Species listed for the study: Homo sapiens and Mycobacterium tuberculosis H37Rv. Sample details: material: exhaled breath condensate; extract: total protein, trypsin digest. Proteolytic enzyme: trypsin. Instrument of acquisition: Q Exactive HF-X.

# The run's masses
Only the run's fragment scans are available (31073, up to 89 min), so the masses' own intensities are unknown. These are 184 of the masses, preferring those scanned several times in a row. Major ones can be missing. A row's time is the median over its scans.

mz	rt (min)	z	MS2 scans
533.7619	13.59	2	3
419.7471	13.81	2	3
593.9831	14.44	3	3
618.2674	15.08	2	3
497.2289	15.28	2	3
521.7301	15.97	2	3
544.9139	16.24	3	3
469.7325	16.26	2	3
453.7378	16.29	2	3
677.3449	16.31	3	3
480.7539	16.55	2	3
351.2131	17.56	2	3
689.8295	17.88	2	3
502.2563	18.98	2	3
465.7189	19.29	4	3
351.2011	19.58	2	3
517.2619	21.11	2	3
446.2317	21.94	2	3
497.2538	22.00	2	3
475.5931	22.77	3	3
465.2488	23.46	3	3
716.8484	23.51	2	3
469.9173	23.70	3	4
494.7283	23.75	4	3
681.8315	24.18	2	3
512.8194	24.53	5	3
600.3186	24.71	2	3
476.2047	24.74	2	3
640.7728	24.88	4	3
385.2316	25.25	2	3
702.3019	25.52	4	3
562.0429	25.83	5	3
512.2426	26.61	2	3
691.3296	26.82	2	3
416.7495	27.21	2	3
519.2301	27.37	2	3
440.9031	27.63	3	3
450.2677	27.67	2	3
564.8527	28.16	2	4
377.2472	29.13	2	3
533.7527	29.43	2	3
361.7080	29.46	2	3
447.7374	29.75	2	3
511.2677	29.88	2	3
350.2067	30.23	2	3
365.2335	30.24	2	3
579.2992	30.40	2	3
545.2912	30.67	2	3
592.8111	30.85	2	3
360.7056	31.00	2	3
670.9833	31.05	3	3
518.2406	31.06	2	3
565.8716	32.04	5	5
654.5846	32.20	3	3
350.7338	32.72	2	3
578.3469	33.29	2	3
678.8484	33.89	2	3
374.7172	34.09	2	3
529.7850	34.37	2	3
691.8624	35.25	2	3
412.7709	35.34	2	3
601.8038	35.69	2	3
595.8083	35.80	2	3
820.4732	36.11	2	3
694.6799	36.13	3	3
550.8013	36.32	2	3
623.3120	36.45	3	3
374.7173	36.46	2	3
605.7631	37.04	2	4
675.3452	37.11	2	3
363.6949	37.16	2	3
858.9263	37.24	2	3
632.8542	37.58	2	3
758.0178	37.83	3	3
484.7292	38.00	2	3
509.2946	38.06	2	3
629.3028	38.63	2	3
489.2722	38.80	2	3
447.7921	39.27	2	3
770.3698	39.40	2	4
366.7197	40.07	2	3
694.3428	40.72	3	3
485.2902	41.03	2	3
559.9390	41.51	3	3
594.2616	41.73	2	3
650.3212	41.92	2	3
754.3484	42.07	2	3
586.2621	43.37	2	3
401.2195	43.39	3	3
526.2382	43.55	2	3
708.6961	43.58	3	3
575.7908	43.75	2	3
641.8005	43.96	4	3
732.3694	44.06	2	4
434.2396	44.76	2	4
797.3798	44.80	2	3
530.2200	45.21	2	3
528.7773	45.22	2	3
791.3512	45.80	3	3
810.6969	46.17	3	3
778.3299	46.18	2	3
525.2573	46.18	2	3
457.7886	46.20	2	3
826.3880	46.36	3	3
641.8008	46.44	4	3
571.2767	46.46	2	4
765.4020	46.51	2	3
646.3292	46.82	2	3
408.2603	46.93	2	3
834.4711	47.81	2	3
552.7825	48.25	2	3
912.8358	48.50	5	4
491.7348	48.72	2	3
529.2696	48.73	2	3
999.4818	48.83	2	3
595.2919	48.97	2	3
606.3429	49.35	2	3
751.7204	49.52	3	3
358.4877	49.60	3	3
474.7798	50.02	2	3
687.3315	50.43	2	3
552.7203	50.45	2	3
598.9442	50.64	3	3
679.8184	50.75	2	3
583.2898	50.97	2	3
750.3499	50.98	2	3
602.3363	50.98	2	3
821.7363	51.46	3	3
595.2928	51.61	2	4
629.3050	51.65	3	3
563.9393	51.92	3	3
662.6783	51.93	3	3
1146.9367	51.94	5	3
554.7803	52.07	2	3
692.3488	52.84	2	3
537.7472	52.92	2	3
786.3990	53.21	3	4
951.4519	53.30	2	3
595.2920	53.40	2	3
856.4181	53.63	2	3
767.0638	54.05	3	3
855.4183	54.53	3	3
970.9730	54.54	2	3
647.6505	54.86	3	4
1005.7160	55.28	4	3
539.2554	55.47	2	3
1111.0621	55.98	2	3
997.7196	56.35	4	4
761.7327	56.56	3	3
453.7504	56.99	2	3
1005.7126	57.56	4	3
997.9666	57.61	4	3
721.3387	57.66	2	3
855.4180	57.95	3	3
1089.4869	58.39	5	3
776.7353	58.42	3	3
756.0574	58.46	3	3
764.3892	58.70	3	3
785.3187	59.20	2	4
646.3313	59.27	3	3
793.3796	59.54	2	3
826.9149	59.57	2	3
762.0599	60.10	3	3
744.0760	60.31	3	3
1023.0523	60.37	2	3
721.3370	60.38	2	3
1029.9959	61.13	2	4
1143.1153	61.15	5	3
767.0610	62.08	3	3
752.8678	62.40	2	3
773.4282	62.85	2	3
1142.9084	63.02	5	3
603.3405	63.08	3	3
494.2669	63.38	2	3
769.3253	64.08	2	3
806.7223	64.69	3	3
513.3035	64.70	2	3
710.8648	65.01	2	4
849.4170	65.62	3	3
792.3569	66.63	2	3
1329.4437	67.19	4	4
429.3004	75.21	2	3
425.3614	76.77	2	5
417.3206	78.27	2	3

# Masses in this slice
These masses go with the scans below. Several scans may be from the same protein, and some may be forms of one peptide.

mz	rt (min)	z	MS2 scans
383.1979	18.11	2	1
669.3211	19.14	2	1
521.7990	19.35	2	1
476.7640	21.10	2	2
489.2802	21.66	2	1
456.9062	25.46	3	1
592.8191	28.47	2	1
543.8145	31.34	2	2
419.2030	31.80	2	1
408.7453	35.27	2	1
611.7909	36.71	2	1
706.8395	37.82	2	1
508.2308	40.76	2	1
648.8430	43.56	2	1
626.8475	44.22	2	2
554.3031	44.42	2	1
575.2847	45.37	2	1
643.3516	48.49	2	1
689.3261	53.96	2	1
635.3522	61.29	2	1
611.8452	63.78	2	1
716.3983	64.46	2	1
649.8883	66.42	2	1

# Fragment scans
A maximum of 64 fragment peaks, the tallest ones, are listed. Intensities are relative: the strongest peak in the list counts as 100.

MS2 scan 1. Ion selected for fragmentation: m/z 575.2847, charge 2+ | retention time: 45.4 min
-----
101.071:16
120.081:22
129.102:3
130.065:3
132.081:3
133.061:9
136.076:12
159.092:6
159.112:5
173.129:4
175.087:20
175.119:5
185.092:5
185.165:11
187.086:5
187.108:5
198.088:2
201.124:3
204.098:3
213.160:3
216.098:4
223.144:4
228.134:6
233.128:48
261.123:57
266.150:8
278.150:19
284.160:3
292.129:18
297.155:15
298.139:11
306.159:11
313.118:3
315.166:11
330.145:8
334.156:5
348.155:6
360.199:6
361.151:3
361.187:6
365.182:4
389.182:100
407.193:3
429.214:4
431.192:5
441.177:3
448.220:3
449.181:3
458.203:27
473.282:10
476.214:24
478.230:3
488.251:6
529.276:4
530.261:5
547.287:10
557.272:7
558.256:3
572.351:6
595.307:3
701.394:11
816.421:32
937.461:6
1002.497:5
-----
Likeliest peptide: FWDEVIANR
Reliability: 90%
Source protein: Medium/long-chain-fatty-acid--CoA ligase FadD6 (fadD6, O05307, Mycobacterium tuberculosis)
Assigned peaks: 175.12 [y1 +R] | 360.20 [y3 +AN] | 473.28 [y4 +I] | 572.35 [y5 +V] | 701.39 [y6 +E] | 816.42 [y7 +D] | 1002.50 [y8 +W] | 334.16 [b2 +FW] | 449.18 [b3 +D] | 306.16 [a2] | 120.08 [Imm-F] | 159.09 [Imm-W]

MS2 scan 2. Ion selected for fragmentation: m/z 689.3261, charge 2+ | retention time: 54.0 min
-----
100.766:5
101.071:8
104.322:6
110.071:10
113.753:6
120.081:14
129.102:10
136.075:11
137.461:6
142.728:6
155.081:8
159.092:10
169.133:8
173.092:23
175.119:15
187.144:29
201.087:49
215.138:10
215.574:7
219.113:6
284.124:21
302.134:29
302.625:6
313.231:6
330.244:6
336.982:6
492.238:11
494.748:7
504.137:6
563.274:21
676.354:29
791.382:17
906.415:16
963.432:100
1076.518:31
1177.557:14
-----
Likeliest peptide: AETLGDDIAWMR
Reliability: 99%
Source protein: Phosphoenolpyruvate carboxykinase [GTP] (pckG, P9WIH3, Mycobacterium tuberculosis)
Assigned peaks: 175.12 [y1 +R] | 492.24 [y3 +WM] | 563.27 [y4 +A] | 676.35 [y5 +I] | 791.38 [y6 +D] | 906.42 [y7 +D] | 963.43 [y8 +G] | 1076.52 [y9 +L] | 1177.56 [y10 +T] | 201.09 [b2 +AE] | 302.13 [b3 +T] | 284.12 [b3-H2O] | 173.09 [a2] | 187.14 [int TL-CO] | 215.14 [int TL] | 159.09 [Imm-W]

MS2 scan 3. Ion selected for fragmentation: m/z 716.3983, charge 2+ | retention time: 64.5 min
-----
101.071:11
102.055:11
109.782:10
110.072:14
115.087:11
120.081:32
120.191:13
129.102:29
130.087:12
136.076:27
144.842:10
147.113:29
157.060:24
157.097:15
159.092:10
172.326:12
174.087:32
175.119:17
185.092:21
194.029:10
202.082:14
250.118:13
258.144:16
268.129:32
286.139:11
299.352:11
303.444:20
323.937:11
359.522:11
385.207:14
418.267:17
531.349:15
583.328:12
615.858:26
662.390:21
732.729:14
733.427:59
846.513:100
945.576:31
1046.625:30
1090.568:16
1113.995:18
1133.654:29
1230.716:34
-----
Likeliest peptide: NSPSTVLAMLATVK
Reliability: 99%
Source protein: Medium/long-chain-fatty-acid--CoA ligase FadD6 (fadD6, O05307, Mycobacterium tuberculosis)
Assigned peaks: 147.11 [y1 +K] | 418.27 [y4 +ATV] | 531.35 [y5 +L] | 662.39 [y6 +M] | 733.43 [y7 +A] | 846.51 [y8 +L] | 945.58 [y9 +V] | 1046.63 [y10 +T] | 1133.65 [y11 +S] | 1230.72 [y12 +P] | 615.86 [y12^2] | 202.08 [b2 +NS] | 129.10 [y1-H2O] | 130.09 [y1-NH3] | 174.09 [a2] | 157.10 [int SP-CO] | 185.09 [int SP] | 268.13 [int PST-H2O] | 286.14 [int PST] | 385.21 [int PSTV]

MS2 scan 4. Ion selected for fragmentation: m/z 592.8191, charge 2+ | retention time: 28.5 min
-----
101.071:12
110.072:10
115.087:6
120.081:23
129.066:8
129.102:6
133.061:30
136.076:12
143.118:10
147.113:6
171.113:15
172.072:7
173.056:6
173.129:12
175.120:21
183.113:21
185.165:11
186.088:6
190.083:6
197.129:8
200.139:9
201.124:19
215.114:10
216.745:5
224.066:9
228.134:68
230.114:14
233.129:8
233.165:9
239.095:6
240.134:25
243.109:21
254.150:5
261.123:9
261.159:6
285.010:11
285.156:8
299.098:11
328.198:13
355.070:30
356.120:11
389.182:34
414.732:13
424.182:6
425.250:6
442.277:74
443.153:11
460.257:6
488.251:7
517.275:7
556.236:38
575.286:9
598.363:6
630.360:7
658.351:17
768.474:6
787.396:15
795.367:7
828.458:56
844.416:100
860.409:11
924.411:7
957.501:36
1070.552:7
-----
Likeliest peptide: GAVLGETDPVAR
Reliability: 99%
Source protein: Possible magnesium chelatase (Rv0958, P71552, Mycobacterium tuberculosis)
Assigned peaks: 175.12 [y1 +R] | 442.28 [y4 +PVA] | 658.35 [y6 +TD] | 787.40 [y7 +E] | 844.42 [y8 +G] | 957.50 [y9 +L] | 129.07 [b2 +GA] | 228.13 [b3 +V] | 328.20 [y3-NH3] | 425.25 [y4-NH3] | 101.07 [a2] | 200.14 [a3]

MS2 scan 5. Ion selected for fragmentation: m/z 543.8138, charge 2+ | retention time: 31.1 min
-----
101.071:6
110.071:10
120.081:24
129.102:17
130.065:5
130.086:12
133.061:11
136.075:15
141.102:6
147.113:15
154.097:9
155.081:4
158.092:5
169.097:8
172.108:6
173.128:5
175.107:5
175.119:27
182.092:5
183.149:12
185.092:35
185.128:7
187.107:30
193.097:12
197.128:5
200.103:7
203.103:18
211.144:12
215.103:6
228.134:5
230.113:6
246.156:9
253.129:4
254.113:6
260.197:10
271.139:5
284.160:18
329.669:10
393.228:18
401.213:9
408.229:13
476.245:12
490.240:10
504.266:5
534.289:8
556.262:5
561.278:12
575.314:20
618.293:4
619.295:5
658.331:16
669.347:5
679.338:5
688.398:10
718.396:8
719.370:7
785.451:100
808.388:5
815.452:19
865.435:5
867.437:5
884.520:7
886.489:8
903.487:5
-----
Likeliest peptide: TTVPLVTEAR
Reliability: 99%
Source protein: Phosphoenolpyruvate carboxykinase [GTP] (pckG, P9WIH3, Mycobacterium tuberculosis)
Assigned peaks: 175.12 [y1 +R] | 246.16 [y2 +A] | 476.25 [y4 +TE] | 575.31 [y5 +V] | 688.40 [y6 +L] | 785.45 [y7 +P] | 393.23 [y7^2] | 884.52 [y8 +V] | 203.10 [b2 +TT] | 158.09 [y1-NH3] | 185.09 [b2-H2O] | 284.16 [b3-H2O] | 175.11 [a2]

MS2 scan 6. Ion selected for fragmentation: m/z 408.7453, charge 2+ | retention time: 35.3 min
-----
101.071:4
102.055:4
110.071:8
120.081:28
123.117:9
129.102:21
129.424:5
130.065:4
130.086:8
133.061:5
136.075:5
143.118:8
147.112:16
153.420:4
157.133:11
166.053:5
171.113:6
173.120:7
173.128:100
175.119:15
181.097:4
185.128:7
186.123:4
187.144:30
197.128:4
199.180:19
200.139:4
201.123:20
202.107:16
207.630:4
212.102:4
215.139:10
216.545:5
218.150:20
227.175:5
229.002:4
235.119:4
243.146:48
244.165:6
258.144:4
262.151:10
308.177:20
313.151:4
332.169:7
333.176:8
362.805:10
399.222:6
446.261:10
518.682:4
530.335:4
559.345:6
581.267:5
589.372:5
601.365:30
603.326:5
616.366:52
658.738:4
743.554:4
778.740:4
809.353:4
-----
Likeliest peptide: SLGLLDAK
Reliability: 99%
Source protein: Medium/long-chain-fatty-acid--CoA ligase FadD6 (fadD6, O05307, Mycobacterium tuberculosis)
Assigned peaks: 147.11 [y1 +K] | 218.15 [y2 +A] | 333.18 [y3 +D] | 446.26 [y4 +L] | 559.35 [y5 +L] | 616.37 [y6 +G] | 201.12 [b2 +SL] | 258.14 [b3 +G] | 129.10 [y1-H2O] | 130.09 [y1-NH3] | 200.14 [y2-H2O] | 173.13 [a2] | 399.22 [int GLLD]

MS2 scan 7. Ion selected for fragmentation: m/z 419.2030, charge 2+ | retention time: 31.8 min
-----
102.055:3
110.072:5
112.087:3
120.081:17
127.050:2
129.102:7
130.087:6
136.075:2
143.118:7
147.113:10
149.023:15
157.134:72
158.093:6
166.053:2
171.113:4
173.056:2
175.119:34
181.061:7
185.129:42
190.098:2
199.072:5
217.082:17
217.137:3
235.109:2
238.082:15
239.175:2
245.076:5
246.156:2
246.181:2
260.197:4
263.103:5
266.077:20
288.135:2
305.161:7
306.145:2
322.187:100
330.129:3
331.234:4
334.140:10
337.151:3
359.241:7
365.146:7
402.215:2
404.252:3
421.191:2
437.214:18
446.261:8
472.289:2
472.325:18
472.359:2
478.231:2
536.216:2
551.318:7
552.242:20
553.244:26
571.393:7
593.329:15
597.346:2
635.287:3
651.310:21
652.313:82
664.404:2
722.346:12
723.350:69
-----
Likeliest peptide: DEFDALK
Reliability: 80%
Source protein: Phosphoenolpyruvate carboxykinase [GTP] (pckG, P9WIH3, Mycobacterium tuberculosis), if the peptide is right
Assigned peaks: 147.11 [y1 +K] | 260.20 [y2 +L] | 331.23 [y3 +A] | 446.26 [y4 +D] | 593.33 [y5 +F] | 245.08 [b2 +DE] | 129.10 [y1-H2O] | 130.09 [y1-NH3] | 217.08 [a2] | 102.06 [Imm-E] | 120.08 [Imm-F]

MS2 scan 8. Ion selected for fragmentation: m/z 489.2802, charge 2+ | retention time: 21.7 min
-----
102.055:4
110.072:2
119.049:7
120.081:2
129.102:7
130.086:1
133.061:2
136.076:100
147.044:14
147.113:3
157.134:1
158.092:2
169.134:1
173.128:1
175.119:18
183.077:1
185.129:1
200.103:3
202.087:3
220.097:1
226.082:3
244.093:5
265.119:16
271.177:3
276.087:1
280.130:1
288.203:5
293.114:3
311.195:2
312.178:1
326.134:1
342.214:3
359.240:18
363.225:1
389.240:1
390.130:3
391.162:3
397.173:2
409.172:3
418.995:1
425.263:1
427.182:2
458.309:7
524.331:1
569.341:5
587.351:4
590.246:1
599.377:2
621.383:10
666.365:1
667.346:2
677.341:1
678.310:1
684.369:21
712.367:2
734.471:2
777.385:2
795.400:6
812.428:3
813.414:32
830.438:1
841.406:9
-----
Likeliest peptide: ENLPVIHR
Reliability: 90%
Source protein: Bifunctional apolipoprotein N-acyltransferase/polyprenol monophosphomannose synthase (ppm1, O53493, Mycobacterium tuberculosis)
Assigned peaks: 175.12 [y1 +R] | 312.18 [y2 +H] | 425.26 [y3 +I] | 524.33 [y4 +V] | 621.38 [y5 +P] | 311.20 [y5^2] | 734.47 [y6 +L] | 244.09 [b2 +EN] | 158.09 [y1-NH3] | 226.08 [b2-H2O] | 102.06 [a1] | 110.07 [Imm-H]

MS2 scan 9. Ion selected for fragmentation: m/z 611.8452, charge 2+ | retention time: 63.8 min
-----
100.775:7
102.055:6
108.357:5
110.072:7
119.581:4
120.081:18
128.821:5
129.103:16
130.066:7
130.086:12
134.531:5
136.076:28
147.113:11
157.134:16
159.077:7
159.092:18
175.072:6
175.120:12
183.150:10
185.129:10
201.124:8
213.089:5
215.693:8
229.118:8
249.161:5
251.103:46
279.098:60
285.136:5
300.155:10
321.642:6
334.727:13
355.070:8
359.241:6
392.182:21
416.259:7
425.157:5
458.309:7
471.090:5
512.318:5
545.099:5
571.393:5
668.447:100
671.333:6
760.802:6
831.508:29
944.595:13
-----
Likeliest peptide: DYLYPIVALR
Reliability: 99%
Source protein: ER-bound oxygenase mpaB/mpaB'/Rubber oxygenase catalytic domain-containing protein (Rv0276, O53682, Mycobacterium tuberculosis)
Assigned peaks: 175.12 [y1 +R] | 359.24 [y3 +AL] | 458.31 [y4 +V] | 571.39 [y5 +I] | 668.45 [y6 +P] | 334.73 [y6^2] | 831.51 [y7 +Y] | 416.26 [y7^2] | 944.60 [y8 +L] | 279.10 [b2 +DY] | 392.18 [b3 +L] | 251.10 [a2] | 157.13 [int AL-CO] | 185.13 [int AL] | 136.08 [Imm-Y]

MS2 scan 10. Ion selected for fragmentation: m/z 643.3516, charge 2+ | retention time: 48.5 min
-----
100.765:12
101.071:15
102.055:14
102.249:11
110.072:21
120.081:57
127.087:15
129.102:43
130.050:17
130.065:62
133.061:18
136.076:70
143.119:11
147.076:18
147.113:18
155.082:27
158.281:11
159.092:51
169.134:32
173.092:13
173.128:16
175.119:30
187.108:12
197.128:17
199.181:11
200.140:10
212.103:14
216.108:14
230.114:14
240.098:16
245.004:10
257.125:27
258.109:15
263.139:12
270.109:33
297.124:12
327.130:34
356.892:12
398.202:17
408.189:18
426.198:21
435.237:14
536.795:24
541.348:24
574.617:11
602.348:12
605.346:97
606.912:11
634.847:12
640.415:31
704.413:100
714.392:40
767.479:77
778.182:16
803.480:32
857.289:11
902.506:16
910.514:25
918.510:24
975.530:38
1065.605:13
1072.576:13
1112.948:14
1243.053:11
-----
Likeliest peptide: GVGPGDVVGIM(+15.99)LR
Reliability: 99%
Source protein: Medium/long-chain-fatty-acid--CoA ligase FadD6 (fadD6, O05307, Mycobacterium tuberculosis)
Assigned peaks: 175.12 [y1 +R] | 435.24 [y3 +M(+15.99)L] | 605.35 [y5 +GI] | 704.41 [y6 +V] | 803.48 [y7 +V] | 918.51 [y8 +D] | 975.53 [y9 +G] | 1072.58 [y10 +P] | 536.80 [y10^2] | 541.35 [y5-CH4SO] | 640.42 [y6-CH4SO] | 1065.61 [y11-CH4SO] | 129.10 [a2] | 212.10 [int GPG] | 270.11 [int PGD] | 327.13 [int GPGD]

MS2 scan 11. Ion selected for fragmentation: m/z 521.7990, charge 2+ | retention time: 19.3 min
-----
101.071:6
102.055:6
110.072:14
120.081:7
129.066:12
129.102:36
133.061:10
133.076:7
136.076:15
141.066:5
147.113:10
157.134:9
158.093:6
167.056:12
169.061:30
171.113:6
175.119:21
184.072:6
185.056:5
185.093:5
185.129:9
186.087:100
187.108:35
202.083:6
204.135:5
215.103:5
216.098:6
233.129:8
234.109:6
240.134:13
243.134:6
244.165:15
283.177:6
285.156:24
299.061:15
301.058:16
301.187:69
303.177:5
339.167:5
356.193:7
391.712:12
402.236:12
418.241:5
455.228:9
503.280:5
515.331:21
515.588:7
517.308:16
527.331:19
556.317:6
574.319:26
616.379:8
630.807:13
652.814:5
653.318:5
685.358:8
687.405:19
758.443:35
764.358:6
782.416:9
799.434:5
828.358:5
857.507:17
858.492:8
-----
Likeliest peptide: GQVAIATTPGK
Reliability: 99%
Source protein: Putative gluconeogenesis factor (Rv1422, P9WMU5, Mycobacterium tuberculosis)
Assigned peaks: 147.11 [y1 +K] | 204.14 [y2 +G] | 301.19 [y3 +P] | 402.24 [y4 +T] | 503.28 [y5 +T] | 574.32 [y6 +A] | 687.41 [y7 +I] | 758.44 [y8 +A] | 857.51 [y9 +V] | 186.09 [b2 +GQ] | 285.16 [b3 +V] | 356.19 [b4 +A] | 129.10 [y1-H2O] | 187.11 [y2-NH3] | 283.18 [y3-H2O] | 556.32 [y6-H2O] | 169.06 [b2-NH3] | 339.17 [b4-NH3] | 158.09 [a2] | 157.13 [int AI-CO] | 171.11 [int VA] | 185.13 [int AI] | 101.07 [Imm-Q]

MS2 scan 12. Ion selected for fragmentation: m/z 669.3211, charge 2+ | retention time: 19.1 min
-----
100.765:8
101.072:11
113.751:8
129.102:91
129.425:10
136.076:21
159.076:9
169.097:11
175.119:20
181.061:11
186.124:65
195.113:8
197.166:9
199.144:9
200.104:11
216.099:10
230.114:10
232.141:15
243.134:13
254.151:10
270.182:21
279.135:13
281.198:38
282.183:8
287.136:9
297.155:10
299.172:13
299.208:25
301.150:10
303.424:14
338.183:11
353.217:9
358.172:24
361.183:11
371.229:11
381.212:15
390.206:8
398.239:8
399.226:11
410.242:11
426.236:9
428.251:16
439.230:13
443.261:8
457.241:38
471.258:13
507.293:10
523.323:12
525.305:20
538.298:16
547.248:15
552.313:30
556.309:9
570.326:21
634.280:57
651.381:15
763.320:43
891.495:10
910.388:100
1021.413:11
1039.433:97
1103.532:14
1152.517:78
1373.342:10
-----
Likeliest peptide: GKLEFESGEEGR
Reliability: 99%
Source protein: Possible magnesium chelatase (Rv0958, P71552, Mycobacterium tuberculosis)
Assigned peaks: 175.12 [y1 +R] | 232.14 [y2 +G] | 361.18 [y3 +E] | 547.25 [y5 +GE] | 634.28 [y6 +S] | 763.32 [y7 +E] | 910.39 [y8 +F] | 1039.43 [y9 +E] | 1152.52 [y10 +L] | 186.12 [b2 +GK] | 299.21 [b3 +L] | 428.25 [b4 +E] | 1021.41 [y9-H2O] | 169.10 [b2-NH3] | 281.20 [b3-H2O] | 282.18 [b3-NH3] | 410.24 [b4-H2O] | 243.13 [int LE] | 353.22 [int KLE-H2O] | 371.23 [int KLE]

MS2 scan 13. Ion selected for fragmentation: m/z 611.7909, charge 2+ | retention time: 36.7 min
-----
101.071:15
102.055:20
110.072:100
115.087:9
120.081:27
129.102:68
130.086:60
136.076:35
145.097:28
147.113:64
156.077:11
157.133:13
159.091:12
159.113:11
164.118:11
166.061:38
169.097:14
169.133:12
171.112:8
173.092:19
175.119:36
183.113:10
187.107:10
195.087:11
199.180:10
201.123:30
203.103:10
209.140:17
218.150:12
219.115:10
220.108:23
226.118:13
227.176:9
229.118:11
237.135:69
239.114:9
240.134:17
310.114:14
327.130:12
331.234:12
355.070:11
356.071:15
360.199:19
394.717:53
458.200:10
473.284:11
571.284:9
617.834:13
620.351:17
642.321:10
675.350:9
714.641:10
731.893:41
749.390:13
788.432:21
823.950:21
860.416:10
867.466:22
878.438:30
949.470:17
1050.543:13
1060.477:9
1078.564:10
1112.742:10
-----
Likeliest peptide: GDTAEEFLGGAR
Reliability: 90%
Source protein: Cobyric acid synthase (cobQ, P9WP95, Mycobacterium tuberculosis)
Assigned peaks: 175.12 [y1 +R] | 360.20 [y4 +GGA] | 473.28 [y5 +L] | 620.35 [y6 +F] | 749.39 [y7 +E] | 878.44 [y8 +E] | 949.47 [y9 +A] | 327.13 [b4-H2O] | 102.06 [Imm-E] | 120.08 [Imm-F]

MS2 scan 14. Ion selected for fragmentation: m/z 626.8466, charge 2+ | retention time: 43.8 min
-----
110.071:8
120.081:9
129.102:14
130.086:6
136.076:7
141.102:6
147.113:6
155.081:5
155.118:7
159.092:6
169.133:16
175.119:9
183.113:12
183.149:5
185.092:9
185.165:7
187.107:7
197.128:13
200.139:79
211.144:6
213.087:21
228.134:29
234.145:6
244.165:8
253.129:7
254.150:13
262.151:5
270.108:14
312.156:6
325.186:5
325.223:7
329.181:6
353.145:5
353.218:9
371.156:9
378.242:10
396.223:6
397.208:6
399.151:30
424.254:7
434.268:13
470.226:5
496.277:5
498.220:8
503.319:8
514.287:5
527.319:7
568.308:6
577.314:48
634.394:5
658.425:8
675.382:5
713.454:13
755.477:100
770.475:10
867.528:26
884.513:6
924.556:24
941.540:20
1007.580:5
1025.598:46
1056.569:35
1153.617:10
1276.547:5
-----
Likeliest peptide: VPDGEPGLLLSR
Reliability: 99%
Source protein: Medium/long-chain-fatty-acid--CoA ligase FadD6 (fadD6, O05307, Mycobacterium tuberculosis)
Assigned peaks: 175.12 [y1 +R] | 262.15 [y2 +S] | 658.43 [y6] | 755.48 [y7 +P] | 378.24 [y7^2] | 884.51 [y8 +E] | 941.54 [y9 +G] | 1056.57 [y10 +D] | 1153.62 [y11 +P] | 577.31 [y11^2] | 197.13 [b2 +VP] | 312.16 [b3 +D] | 498.22 [b5 +GE] | 568.31 [y11-H2O^2] | 169.13 [a2] | 470.23 [a5] | 270.11 [int PDG] | 397.21 [int EPGL] | 399.15 [int PDGE]

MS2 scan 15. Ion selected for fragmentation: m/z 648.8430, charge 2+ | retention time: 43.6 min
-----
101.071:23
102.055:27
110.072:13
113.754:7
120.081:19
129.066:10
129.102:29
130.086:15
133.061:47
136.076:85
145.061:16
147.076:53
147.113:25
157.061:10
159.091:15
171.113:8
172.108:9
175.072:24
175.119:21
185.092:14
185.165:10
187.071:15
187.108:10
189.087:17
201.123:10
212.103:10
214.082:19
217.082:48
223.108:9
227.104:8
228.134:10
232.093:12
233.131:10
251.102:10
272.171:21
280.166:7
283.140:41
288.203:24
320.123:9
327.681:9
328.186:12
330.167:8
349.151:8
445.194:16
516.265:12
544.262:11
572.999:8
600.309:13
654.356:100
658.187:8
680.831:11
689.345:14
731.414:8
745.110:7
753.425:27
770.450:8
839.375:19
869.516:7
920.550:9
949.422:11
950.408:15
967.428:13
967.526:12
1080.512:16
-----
Likeliest peptide: SELDVVPPGDLR
Reliability: 99%
Source protein: Putative gluconeogenesis factor (Rv1422, P9WMU5, Mycobacterium tuberculosis)
Assigned peaks: 175.12 [y1 +R] | 288.20 [y2 +L] | 654.36 [y6] | 327.68 [y6^2] | 753.43 [y7 +V] | 967.53 [y9 +DV] | 217.08 [b2 +SE] | 330.17 [b3 +L] | 445.19 [b4 +D] | 544.26 [b5 +V] | 189.09 [a2] | 516.27 [a5] | 328.19 [int LDV] | 102.06 [Imm-E]

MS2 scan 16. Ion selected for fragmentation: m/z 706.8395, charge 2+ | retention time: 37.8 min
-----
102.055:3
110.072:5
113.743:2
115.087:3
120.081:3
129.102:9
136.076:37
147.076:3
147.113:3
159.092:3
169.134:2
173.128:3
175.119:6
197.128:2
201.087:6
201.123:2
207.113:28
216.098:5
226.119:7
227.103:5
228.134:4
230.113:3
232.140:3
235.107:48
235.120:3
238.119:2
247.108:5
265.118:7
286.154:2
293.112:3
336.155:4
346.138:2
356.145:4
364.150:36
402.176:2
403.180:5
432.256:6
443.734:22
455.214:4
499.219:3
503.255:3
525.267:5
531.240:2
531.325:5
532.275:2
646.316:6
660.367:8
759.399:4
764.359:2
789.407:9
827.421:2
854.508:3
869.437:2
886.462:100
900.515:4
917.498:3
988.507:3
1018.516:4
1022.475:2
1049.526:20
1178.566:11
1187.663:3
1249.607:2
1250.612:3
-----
Likeliest peptide: YAEYPEEVSLGR
Reliability: 99%
Source protein: Medium/long-chain-fatty-acid--CoA ligase FadD6 (fadD6, O05307, Mycobacterium tuberculosis)
Assigned peaks: 175.12 [y1 +R] | 232.14 [y2 +G] | 432.26 [y4 +SL] | 531.33 [y5 +V] | 660.37 [y6 +E] | 789.41 [y7 +E] | 886.46 [y8 +P] | 443.73 [y8^2] | 1049.53 [y9 +Y] | 525.27 [y9^2] | 1178.57 [y10 +E] | 1249.61 [y11 +A] | 235.11 [b2 +YA] | 364.15 [b3 +E] | 869.44 [y8-NH3] | 346.14 [b3-H2O] | 207.11 [a2] | 336.16 [a3] | 173.13 [int SL-CO] | 201.09 [int AE] | 201.12 [int SL] | 227.10 [int PE] | 265.12 [int EY-CO] | 293.11 [int EY] | 356.15 [int PEE] | 455.21 [int PEEV] | 102.06 [Imm-E] | 136.08 [Imm-Y] | 1250.61 [y11+i]

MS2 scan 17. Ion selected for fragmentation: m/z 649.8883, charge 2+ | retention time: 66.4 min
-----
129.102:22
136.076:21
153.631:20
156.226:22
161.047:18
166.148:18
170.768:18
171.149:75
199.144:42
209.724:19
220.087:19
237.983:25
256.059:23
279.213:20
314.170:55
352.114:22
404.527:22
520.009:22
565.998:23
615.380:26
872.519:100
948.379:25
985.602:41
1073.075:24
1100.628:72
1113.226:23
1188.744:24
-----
Likeliest peptide: VVDLGTVIDVLR
Reliability: 90%
Source protein: Possible magnesium chelatase (Rv0958, P71552, Mycobacterium tuberculosis)
Assigned peaks: 615.38 [y5] | 872.52 [y8 +GTV] | 985.60 [y9 +L] | 1100.63 [y10 +D] | 199.14 [b2 +VV] | 314.17 [b3 +D] | 171.15 [a2]

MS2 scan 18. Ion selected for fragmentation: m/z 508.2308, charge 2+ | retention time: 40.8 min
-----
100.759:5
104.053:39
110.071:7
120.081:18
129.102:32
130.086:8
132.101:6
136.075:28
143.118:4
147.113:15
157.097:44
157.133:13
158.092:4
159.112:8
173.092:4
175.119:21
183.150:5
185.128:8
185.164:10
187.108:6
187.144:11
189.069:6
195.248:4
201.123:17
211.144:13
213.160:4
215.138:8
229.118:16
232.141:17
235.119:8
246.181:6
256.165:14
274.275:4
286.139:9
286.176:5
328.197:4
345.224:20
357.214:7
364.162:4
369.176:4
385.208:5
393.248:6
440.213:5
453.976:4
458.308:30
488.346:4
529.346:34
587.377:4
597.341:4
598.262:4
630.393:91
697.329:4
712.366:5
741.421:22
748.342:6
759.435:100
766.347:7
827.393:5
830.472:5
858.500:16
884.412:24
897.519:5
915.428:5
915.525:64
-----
Likeliest peptide: MGDDGFFVK
Reliability: 90%
Source protein: Phosphoenolpyruvate carboxykinase [GTP] (pckG, P9WIH3, Mycobacterium tuberculosis)
Assigned peaks: 147.11 [y1 +K] | 246.18 [y2 +V] | 393.25 [y3 +F] | 597.34 [y5 +GF] | 712.37 [y6 +D] | 827.39 [y7 +D] | 884.41 [y8 +G] | 189.07 [b2 +MG] | 129.10 [y1-H2O] | 130.09 [y1-NH3] | 104.05 [Imm-M] | 120.08 [Imm-F]
Looks chimeric with: VGVETALLGR, charge 2, m/z 507.80; its peaks: 157.10 [b2] | 175.12 [y1] | 232.14 [y2] | 256.17 [b3] | 345.22 [y3] | 385.21 [b4] | 458.31 [y4] | 529.35 [y5] | 630.39 [y6] | 759.44 [y7] | 858.50 [y8] | 915.53 [y9]

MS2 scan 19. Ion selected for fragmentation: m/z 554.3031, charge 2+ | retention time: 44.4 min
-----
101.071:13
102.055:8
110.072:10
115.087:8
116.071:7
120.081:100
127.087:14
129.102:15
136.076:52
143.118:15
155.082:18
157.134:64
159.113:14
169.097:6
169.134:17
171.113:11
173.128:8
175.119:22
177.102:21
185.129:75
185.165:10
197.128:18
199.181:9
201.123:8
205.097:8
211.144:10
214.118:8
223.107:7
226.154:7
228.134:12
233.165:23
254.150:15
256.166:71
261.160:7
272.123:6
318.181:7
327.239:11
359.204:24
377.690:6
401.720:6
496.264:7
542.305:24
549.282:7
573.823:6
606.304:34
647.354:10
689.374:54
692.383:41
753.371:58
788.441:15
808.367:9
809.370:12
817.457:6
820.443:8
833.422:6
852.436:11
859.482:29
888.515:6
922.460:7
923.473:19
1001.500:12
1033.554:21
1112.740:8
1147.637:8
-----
Likeliest peptide: ALAVFGGM(+15.99)GLR
Reliability: 99%
Source protein: Medium/long-chain-fatty-acid--CoA ligase FadD6 (fadD6, O05307, Mycobacterium tuberculosis)
Assigned peaks: 175.12 [y1 +R] | 549.28 [y5] | 606.30 [y6 +G] | 753.37 [y7 +F] | 852.44 [y8 +V] | 923.47 [y9 +A] | 185.13 [b2 +AL] | 256.17 [b3 +A] | 542.31 [y6-CH4SO] | 689.37 [y7-CH4SO] | 788.44 [y8-CH4SO] | 859.48 [y9-CH4SO] | 157.13 [a2] | 318.18 [int AVF] | 120.08 [Imm-F]

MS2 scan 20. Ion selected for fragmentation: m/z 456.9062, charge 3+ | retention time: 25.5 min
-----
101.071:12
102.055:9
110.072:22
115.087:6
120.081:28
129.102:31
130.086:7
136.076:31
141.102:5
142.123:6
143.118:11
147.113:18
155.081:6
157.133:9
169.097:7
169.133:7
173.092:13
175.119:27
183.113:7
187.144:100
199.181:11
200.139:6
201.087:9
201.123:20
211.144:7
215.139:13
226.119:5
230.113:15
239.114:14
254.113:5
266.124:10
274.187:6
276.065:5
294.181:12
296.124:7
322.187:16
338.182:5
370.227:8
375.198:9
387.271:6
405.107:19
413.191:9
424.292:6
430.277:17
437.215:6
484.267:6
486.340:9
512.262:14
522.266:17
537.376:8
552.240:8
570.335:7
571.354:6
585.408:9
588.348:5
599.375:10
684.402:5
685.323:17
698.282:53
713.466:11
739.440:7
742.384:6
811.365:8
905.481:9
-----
Likeliest peptide: AGHFVPGN(+0.98)GTGVVR
Reliability: 95%
Source protein: Bifunctional apolipoprotein N-acyltransferase/polyprenol monophosphomannose synthase (ppm1, O53493, Mycobacterium tuberculosis)
Assigned peaks: 175.12 [y1 +R] | 274.19 [y2 +V] | 430.28 [y4 +GV] | 588.35 [y6 +GT] | 266.12 [b3 +AGH] | 413.19 [b4 +F] | 512.26 [b5 +V] | 570.34 [y6-H2O] | 742.38 [y8-H2O] | 101.07 [a2] | 484.27 [a5] | 110.07 [Imm-H] | 120.08 [Imm-F]

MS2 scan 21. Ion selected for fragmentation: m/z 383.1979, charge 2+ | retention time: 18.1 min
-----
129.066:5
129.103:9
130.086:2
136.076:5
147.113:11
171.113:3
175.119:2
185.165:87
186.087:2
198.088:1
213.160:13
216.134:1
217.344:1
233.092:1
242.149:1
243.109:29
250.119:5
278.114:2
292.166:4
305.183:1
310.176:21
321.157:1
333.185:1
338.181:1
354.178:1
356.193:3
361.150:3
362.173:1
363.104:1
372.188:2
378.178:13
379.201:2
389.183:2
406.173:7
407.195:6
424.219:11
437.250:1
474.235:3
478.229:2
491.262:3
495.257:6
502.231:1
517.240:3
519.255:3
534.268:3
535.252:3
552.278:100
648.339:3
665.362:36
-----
Likeliest peptide: GGVDVYR
Reliability: 90%
Source protein: ER-bound oxygenase mpaB/mpaB'/Rubber oxygenase catalytic domain-containing protein (Rv0276, O53682, Mycobacterium tuberculosis)
Assigned peaks: 175.12 [y1 +R] | 338.18 [y2 +Y] | 437.25 [y3 +V] | 552.28 [y4 +D] | 321.16 [y2-NH3] | 534.27 [y4-H2O] | 535.25 [y4-NH3] | 136.08 [Imm-Y]

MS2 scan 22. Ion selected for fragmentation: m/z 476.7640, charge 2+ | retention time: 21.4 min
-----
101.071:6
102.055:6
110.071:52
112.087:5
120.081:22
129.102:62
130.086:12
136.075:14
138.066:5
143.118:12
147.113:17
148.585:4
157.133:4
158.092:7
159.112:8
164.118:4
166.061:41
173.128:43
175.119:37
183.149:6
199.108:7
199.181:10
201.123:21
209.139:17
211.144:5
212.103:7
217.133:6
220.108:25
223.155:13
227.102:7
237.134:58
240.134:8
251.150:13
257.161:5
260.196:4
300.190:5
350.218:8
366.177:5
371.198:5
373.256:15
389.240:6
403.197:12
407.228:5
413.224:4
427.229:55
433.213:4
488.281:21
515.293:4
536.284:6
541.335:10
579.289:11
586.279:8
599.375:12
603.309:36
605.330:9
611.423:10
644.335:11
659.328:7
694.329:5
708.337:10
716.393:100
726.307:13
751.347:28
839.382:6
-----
Likeliest peptide: VHIDDVVR
Reliability: 99%
Source protein: ER-bound oxygenase mpaB/mpaB'/Rubber oxygenase catalytic domain-containing protein (Rv0276, O53682, Mycobacterium tuberculosis)
Assigned peaks: 175.12 [y1 +R] | 373.26 [y3 +VV] | 488.28 [y4 +D] | 603.31 [y5 +D] | 716.39 [y6 +I] | 427.23 [y7^2 +H] | 237.13 [b2 +VH] | 350.22 [b3 +I] | 158.09 [y1-NH3] | 257.16 [y2-NH3] | 586.28 [y5-NH3] | 209.14 [a2] | 223.16 [int HI-CO] | 251.15 [int HI] | 366.18 [int HID] | 110.07 [Imm-H] | 112.09 [Imm-R-NH3]

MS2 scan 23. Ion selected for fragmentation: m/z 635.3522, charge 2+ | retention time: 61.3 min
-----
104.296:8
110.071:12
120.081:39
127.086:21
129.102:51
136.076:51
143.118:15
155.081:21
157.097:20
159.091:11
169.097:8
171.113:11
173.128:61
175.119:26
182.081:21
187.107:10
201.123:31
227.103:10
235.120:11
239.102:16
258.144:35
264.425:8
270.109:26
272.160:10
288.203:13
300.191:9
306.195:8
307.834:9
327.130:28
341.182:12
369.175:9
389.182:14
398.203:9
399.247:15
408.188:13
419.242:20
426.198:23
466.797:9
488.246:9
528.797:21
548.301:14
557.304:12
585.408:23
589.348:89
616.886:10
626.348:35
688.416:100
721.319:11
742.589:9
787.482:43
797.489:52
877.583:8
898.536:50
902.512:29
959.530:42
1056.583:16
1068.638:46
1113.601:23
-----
Relative to scan 10, this peptide measures about 16.00 Da lighter. The peaks in common include that scan's y1. Shifted by that mass: that scan's y3 to 419.24, y5 to 589.35, y6 to 688.42, y7 to 787.48, y8 to 902.51.
Likeliest peptide: GVGPGDVVGIMLR
Reliability: 99%
Source protein: Medium/long-chain-fatty-acid--CoA ligase FadD6 (fadD6, O05307, Mycobacterium tuberculosis)
Assigned peaks: 175.12 [y1 +R] | 288.20 [y2 +L] | 419.24 [y3 +M] | 589.35 [y5 +GI] | 688.42 [y6 +V] | 787.48 [y7 +V] | 902.51 [y8 +D] | 959.53 [y9 +G] | 1056.58 [y10 +P] | 528.80 [y10^2] | 1113.60 [y11 +G] | 557.30 [y11^2] | 157.10 [b2 +GV] | 548.30 [y11-H2O^2] | 129.10 [a2] | 626.35 [precursor-H2O^2] | 127.09 [int GP-CO] | 143.12 [int GI-CO] | 155.08 [int GP] | 171.11 [int GI] | 270.11 [int PGD] | 327.13 [int GPGD] | 369.18 [int PGDV]

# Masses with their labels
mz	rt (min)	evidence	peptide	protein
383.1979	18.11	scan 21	GGVDVYR	ER-bound oxygenase mpaB/mpaB'/Rubber oxygenase catalytic domain-containing protein (O53682)
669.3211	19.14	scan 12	GKLEFESGEEGR	Possible magnesium chelatase (P71552)
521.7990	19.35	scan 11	GQVAIATTPGK	Rv1422
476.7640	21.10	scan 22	VHIDDVVR	ER-bound oxygenase mpaB/mpaB'/Rubber oxygenase catalytic domain-containing protein (O53682)
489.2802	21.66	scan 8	ENLPVIHR	ppm1
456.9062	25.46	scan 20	AGHFVPGN(+0.98)GTGVVR	ppm1
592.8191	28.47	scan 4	GAVLGETDPVAR	Possible magnesium chelatase (P71552)
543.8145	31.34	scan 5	TTVPLVTEAR	pckG
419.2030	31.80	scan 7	DEFDALK (uncertain)	pckG, if the peptide is right
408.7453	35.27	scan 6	SLGLLDAK	fadD6
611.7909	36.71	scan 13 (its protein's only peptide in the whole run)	GDTAEEFLGGAR	cobQ (rests on one peptide)
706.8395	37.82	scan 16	YAEYPEEVSLGR	fadD6
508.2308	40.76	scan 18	MGDDGFFVK	pckG
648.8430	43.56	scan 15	SELDVVPPGDLR	Rv1422
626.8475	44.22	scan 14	VPDGEPGLLLSR	fadD6
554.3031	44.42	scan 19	ALAVFGGM(+15.99)GLR	fadD6
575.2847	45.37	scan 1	FWDEVIANR	fadD6
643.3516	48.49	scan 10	GVGPGDVVGIM(+15.99)LR	fadD6
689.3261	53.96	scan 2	AETLGDDIAWMR	pckG
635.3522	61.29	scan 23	GVGPGDVVGIMLR	fadD6
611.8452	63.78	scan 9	DYLYPIVALR	ER-bound oxygenase mpaB/mpaB'/Rubber oxygenase catalytic domain-containing protein (O53682)
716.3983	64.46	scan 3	NSPSTVLAMLATVK	fadD6
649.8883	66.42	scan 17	VVDLGTVIDVLR	Possible magnesium chelatase (P71552)

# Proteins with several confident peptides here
- Scans 1, 3, 6, 10, 14, 16, 19 and 23: 7 peptides of Medium/long-chain-fatty-acid--CoA ligase FadD6 (fadD6, O05307, Mycobacterium tuberculosis). These scans cover residues 93-119, 139-146, 227-237, 281-289, 395-406 and 582-593 of its 597 residues.
- Scans 2, 5 and 18: 3 peptides of Phosphoenolpyruvate carboxykinase [GTP] (pckG, P9WIH3, Mycobacterium tuberculosis). These scans cover residues 170-178, 290-301 and 423-432 of its 606 residues. Scan 7 may belong here too.
- Scans 4, 12 and 17: 3 peptides of Possible magnesium chelatase (Rv0958, P71552, Mycobacterium tuberculosis). These scans cover residues 320-355 of its 459 residues.
- Scans 8 and 20: 2 peptides of Bifunctional apolipoprotein N-acyltransferase/polyprenol monophosphomannose synthase (ppm1, O53493, Mycobacterium tuberculosis). These scans cover residues 385-398 and 623-630 of its 874 residues.
- Scans 9, 21 and 22: 3 peptides of ER-bound oxygenase mpaB/mpaB'/Rubber oxygenase catalytic domain-containing protein (Rv0276, O53682, Mycobacterium tuberculosis). These scans cover residues 146-152 and 202-219 of its 306 residues.
- Scans 11 and 15: 2 peptides of Putative gluconeogenesis factor (Rv1422, P9WMU5, Mycobacterium tuberculosis). These scans cover residues 46-57 and 153-163 of its 342 residues.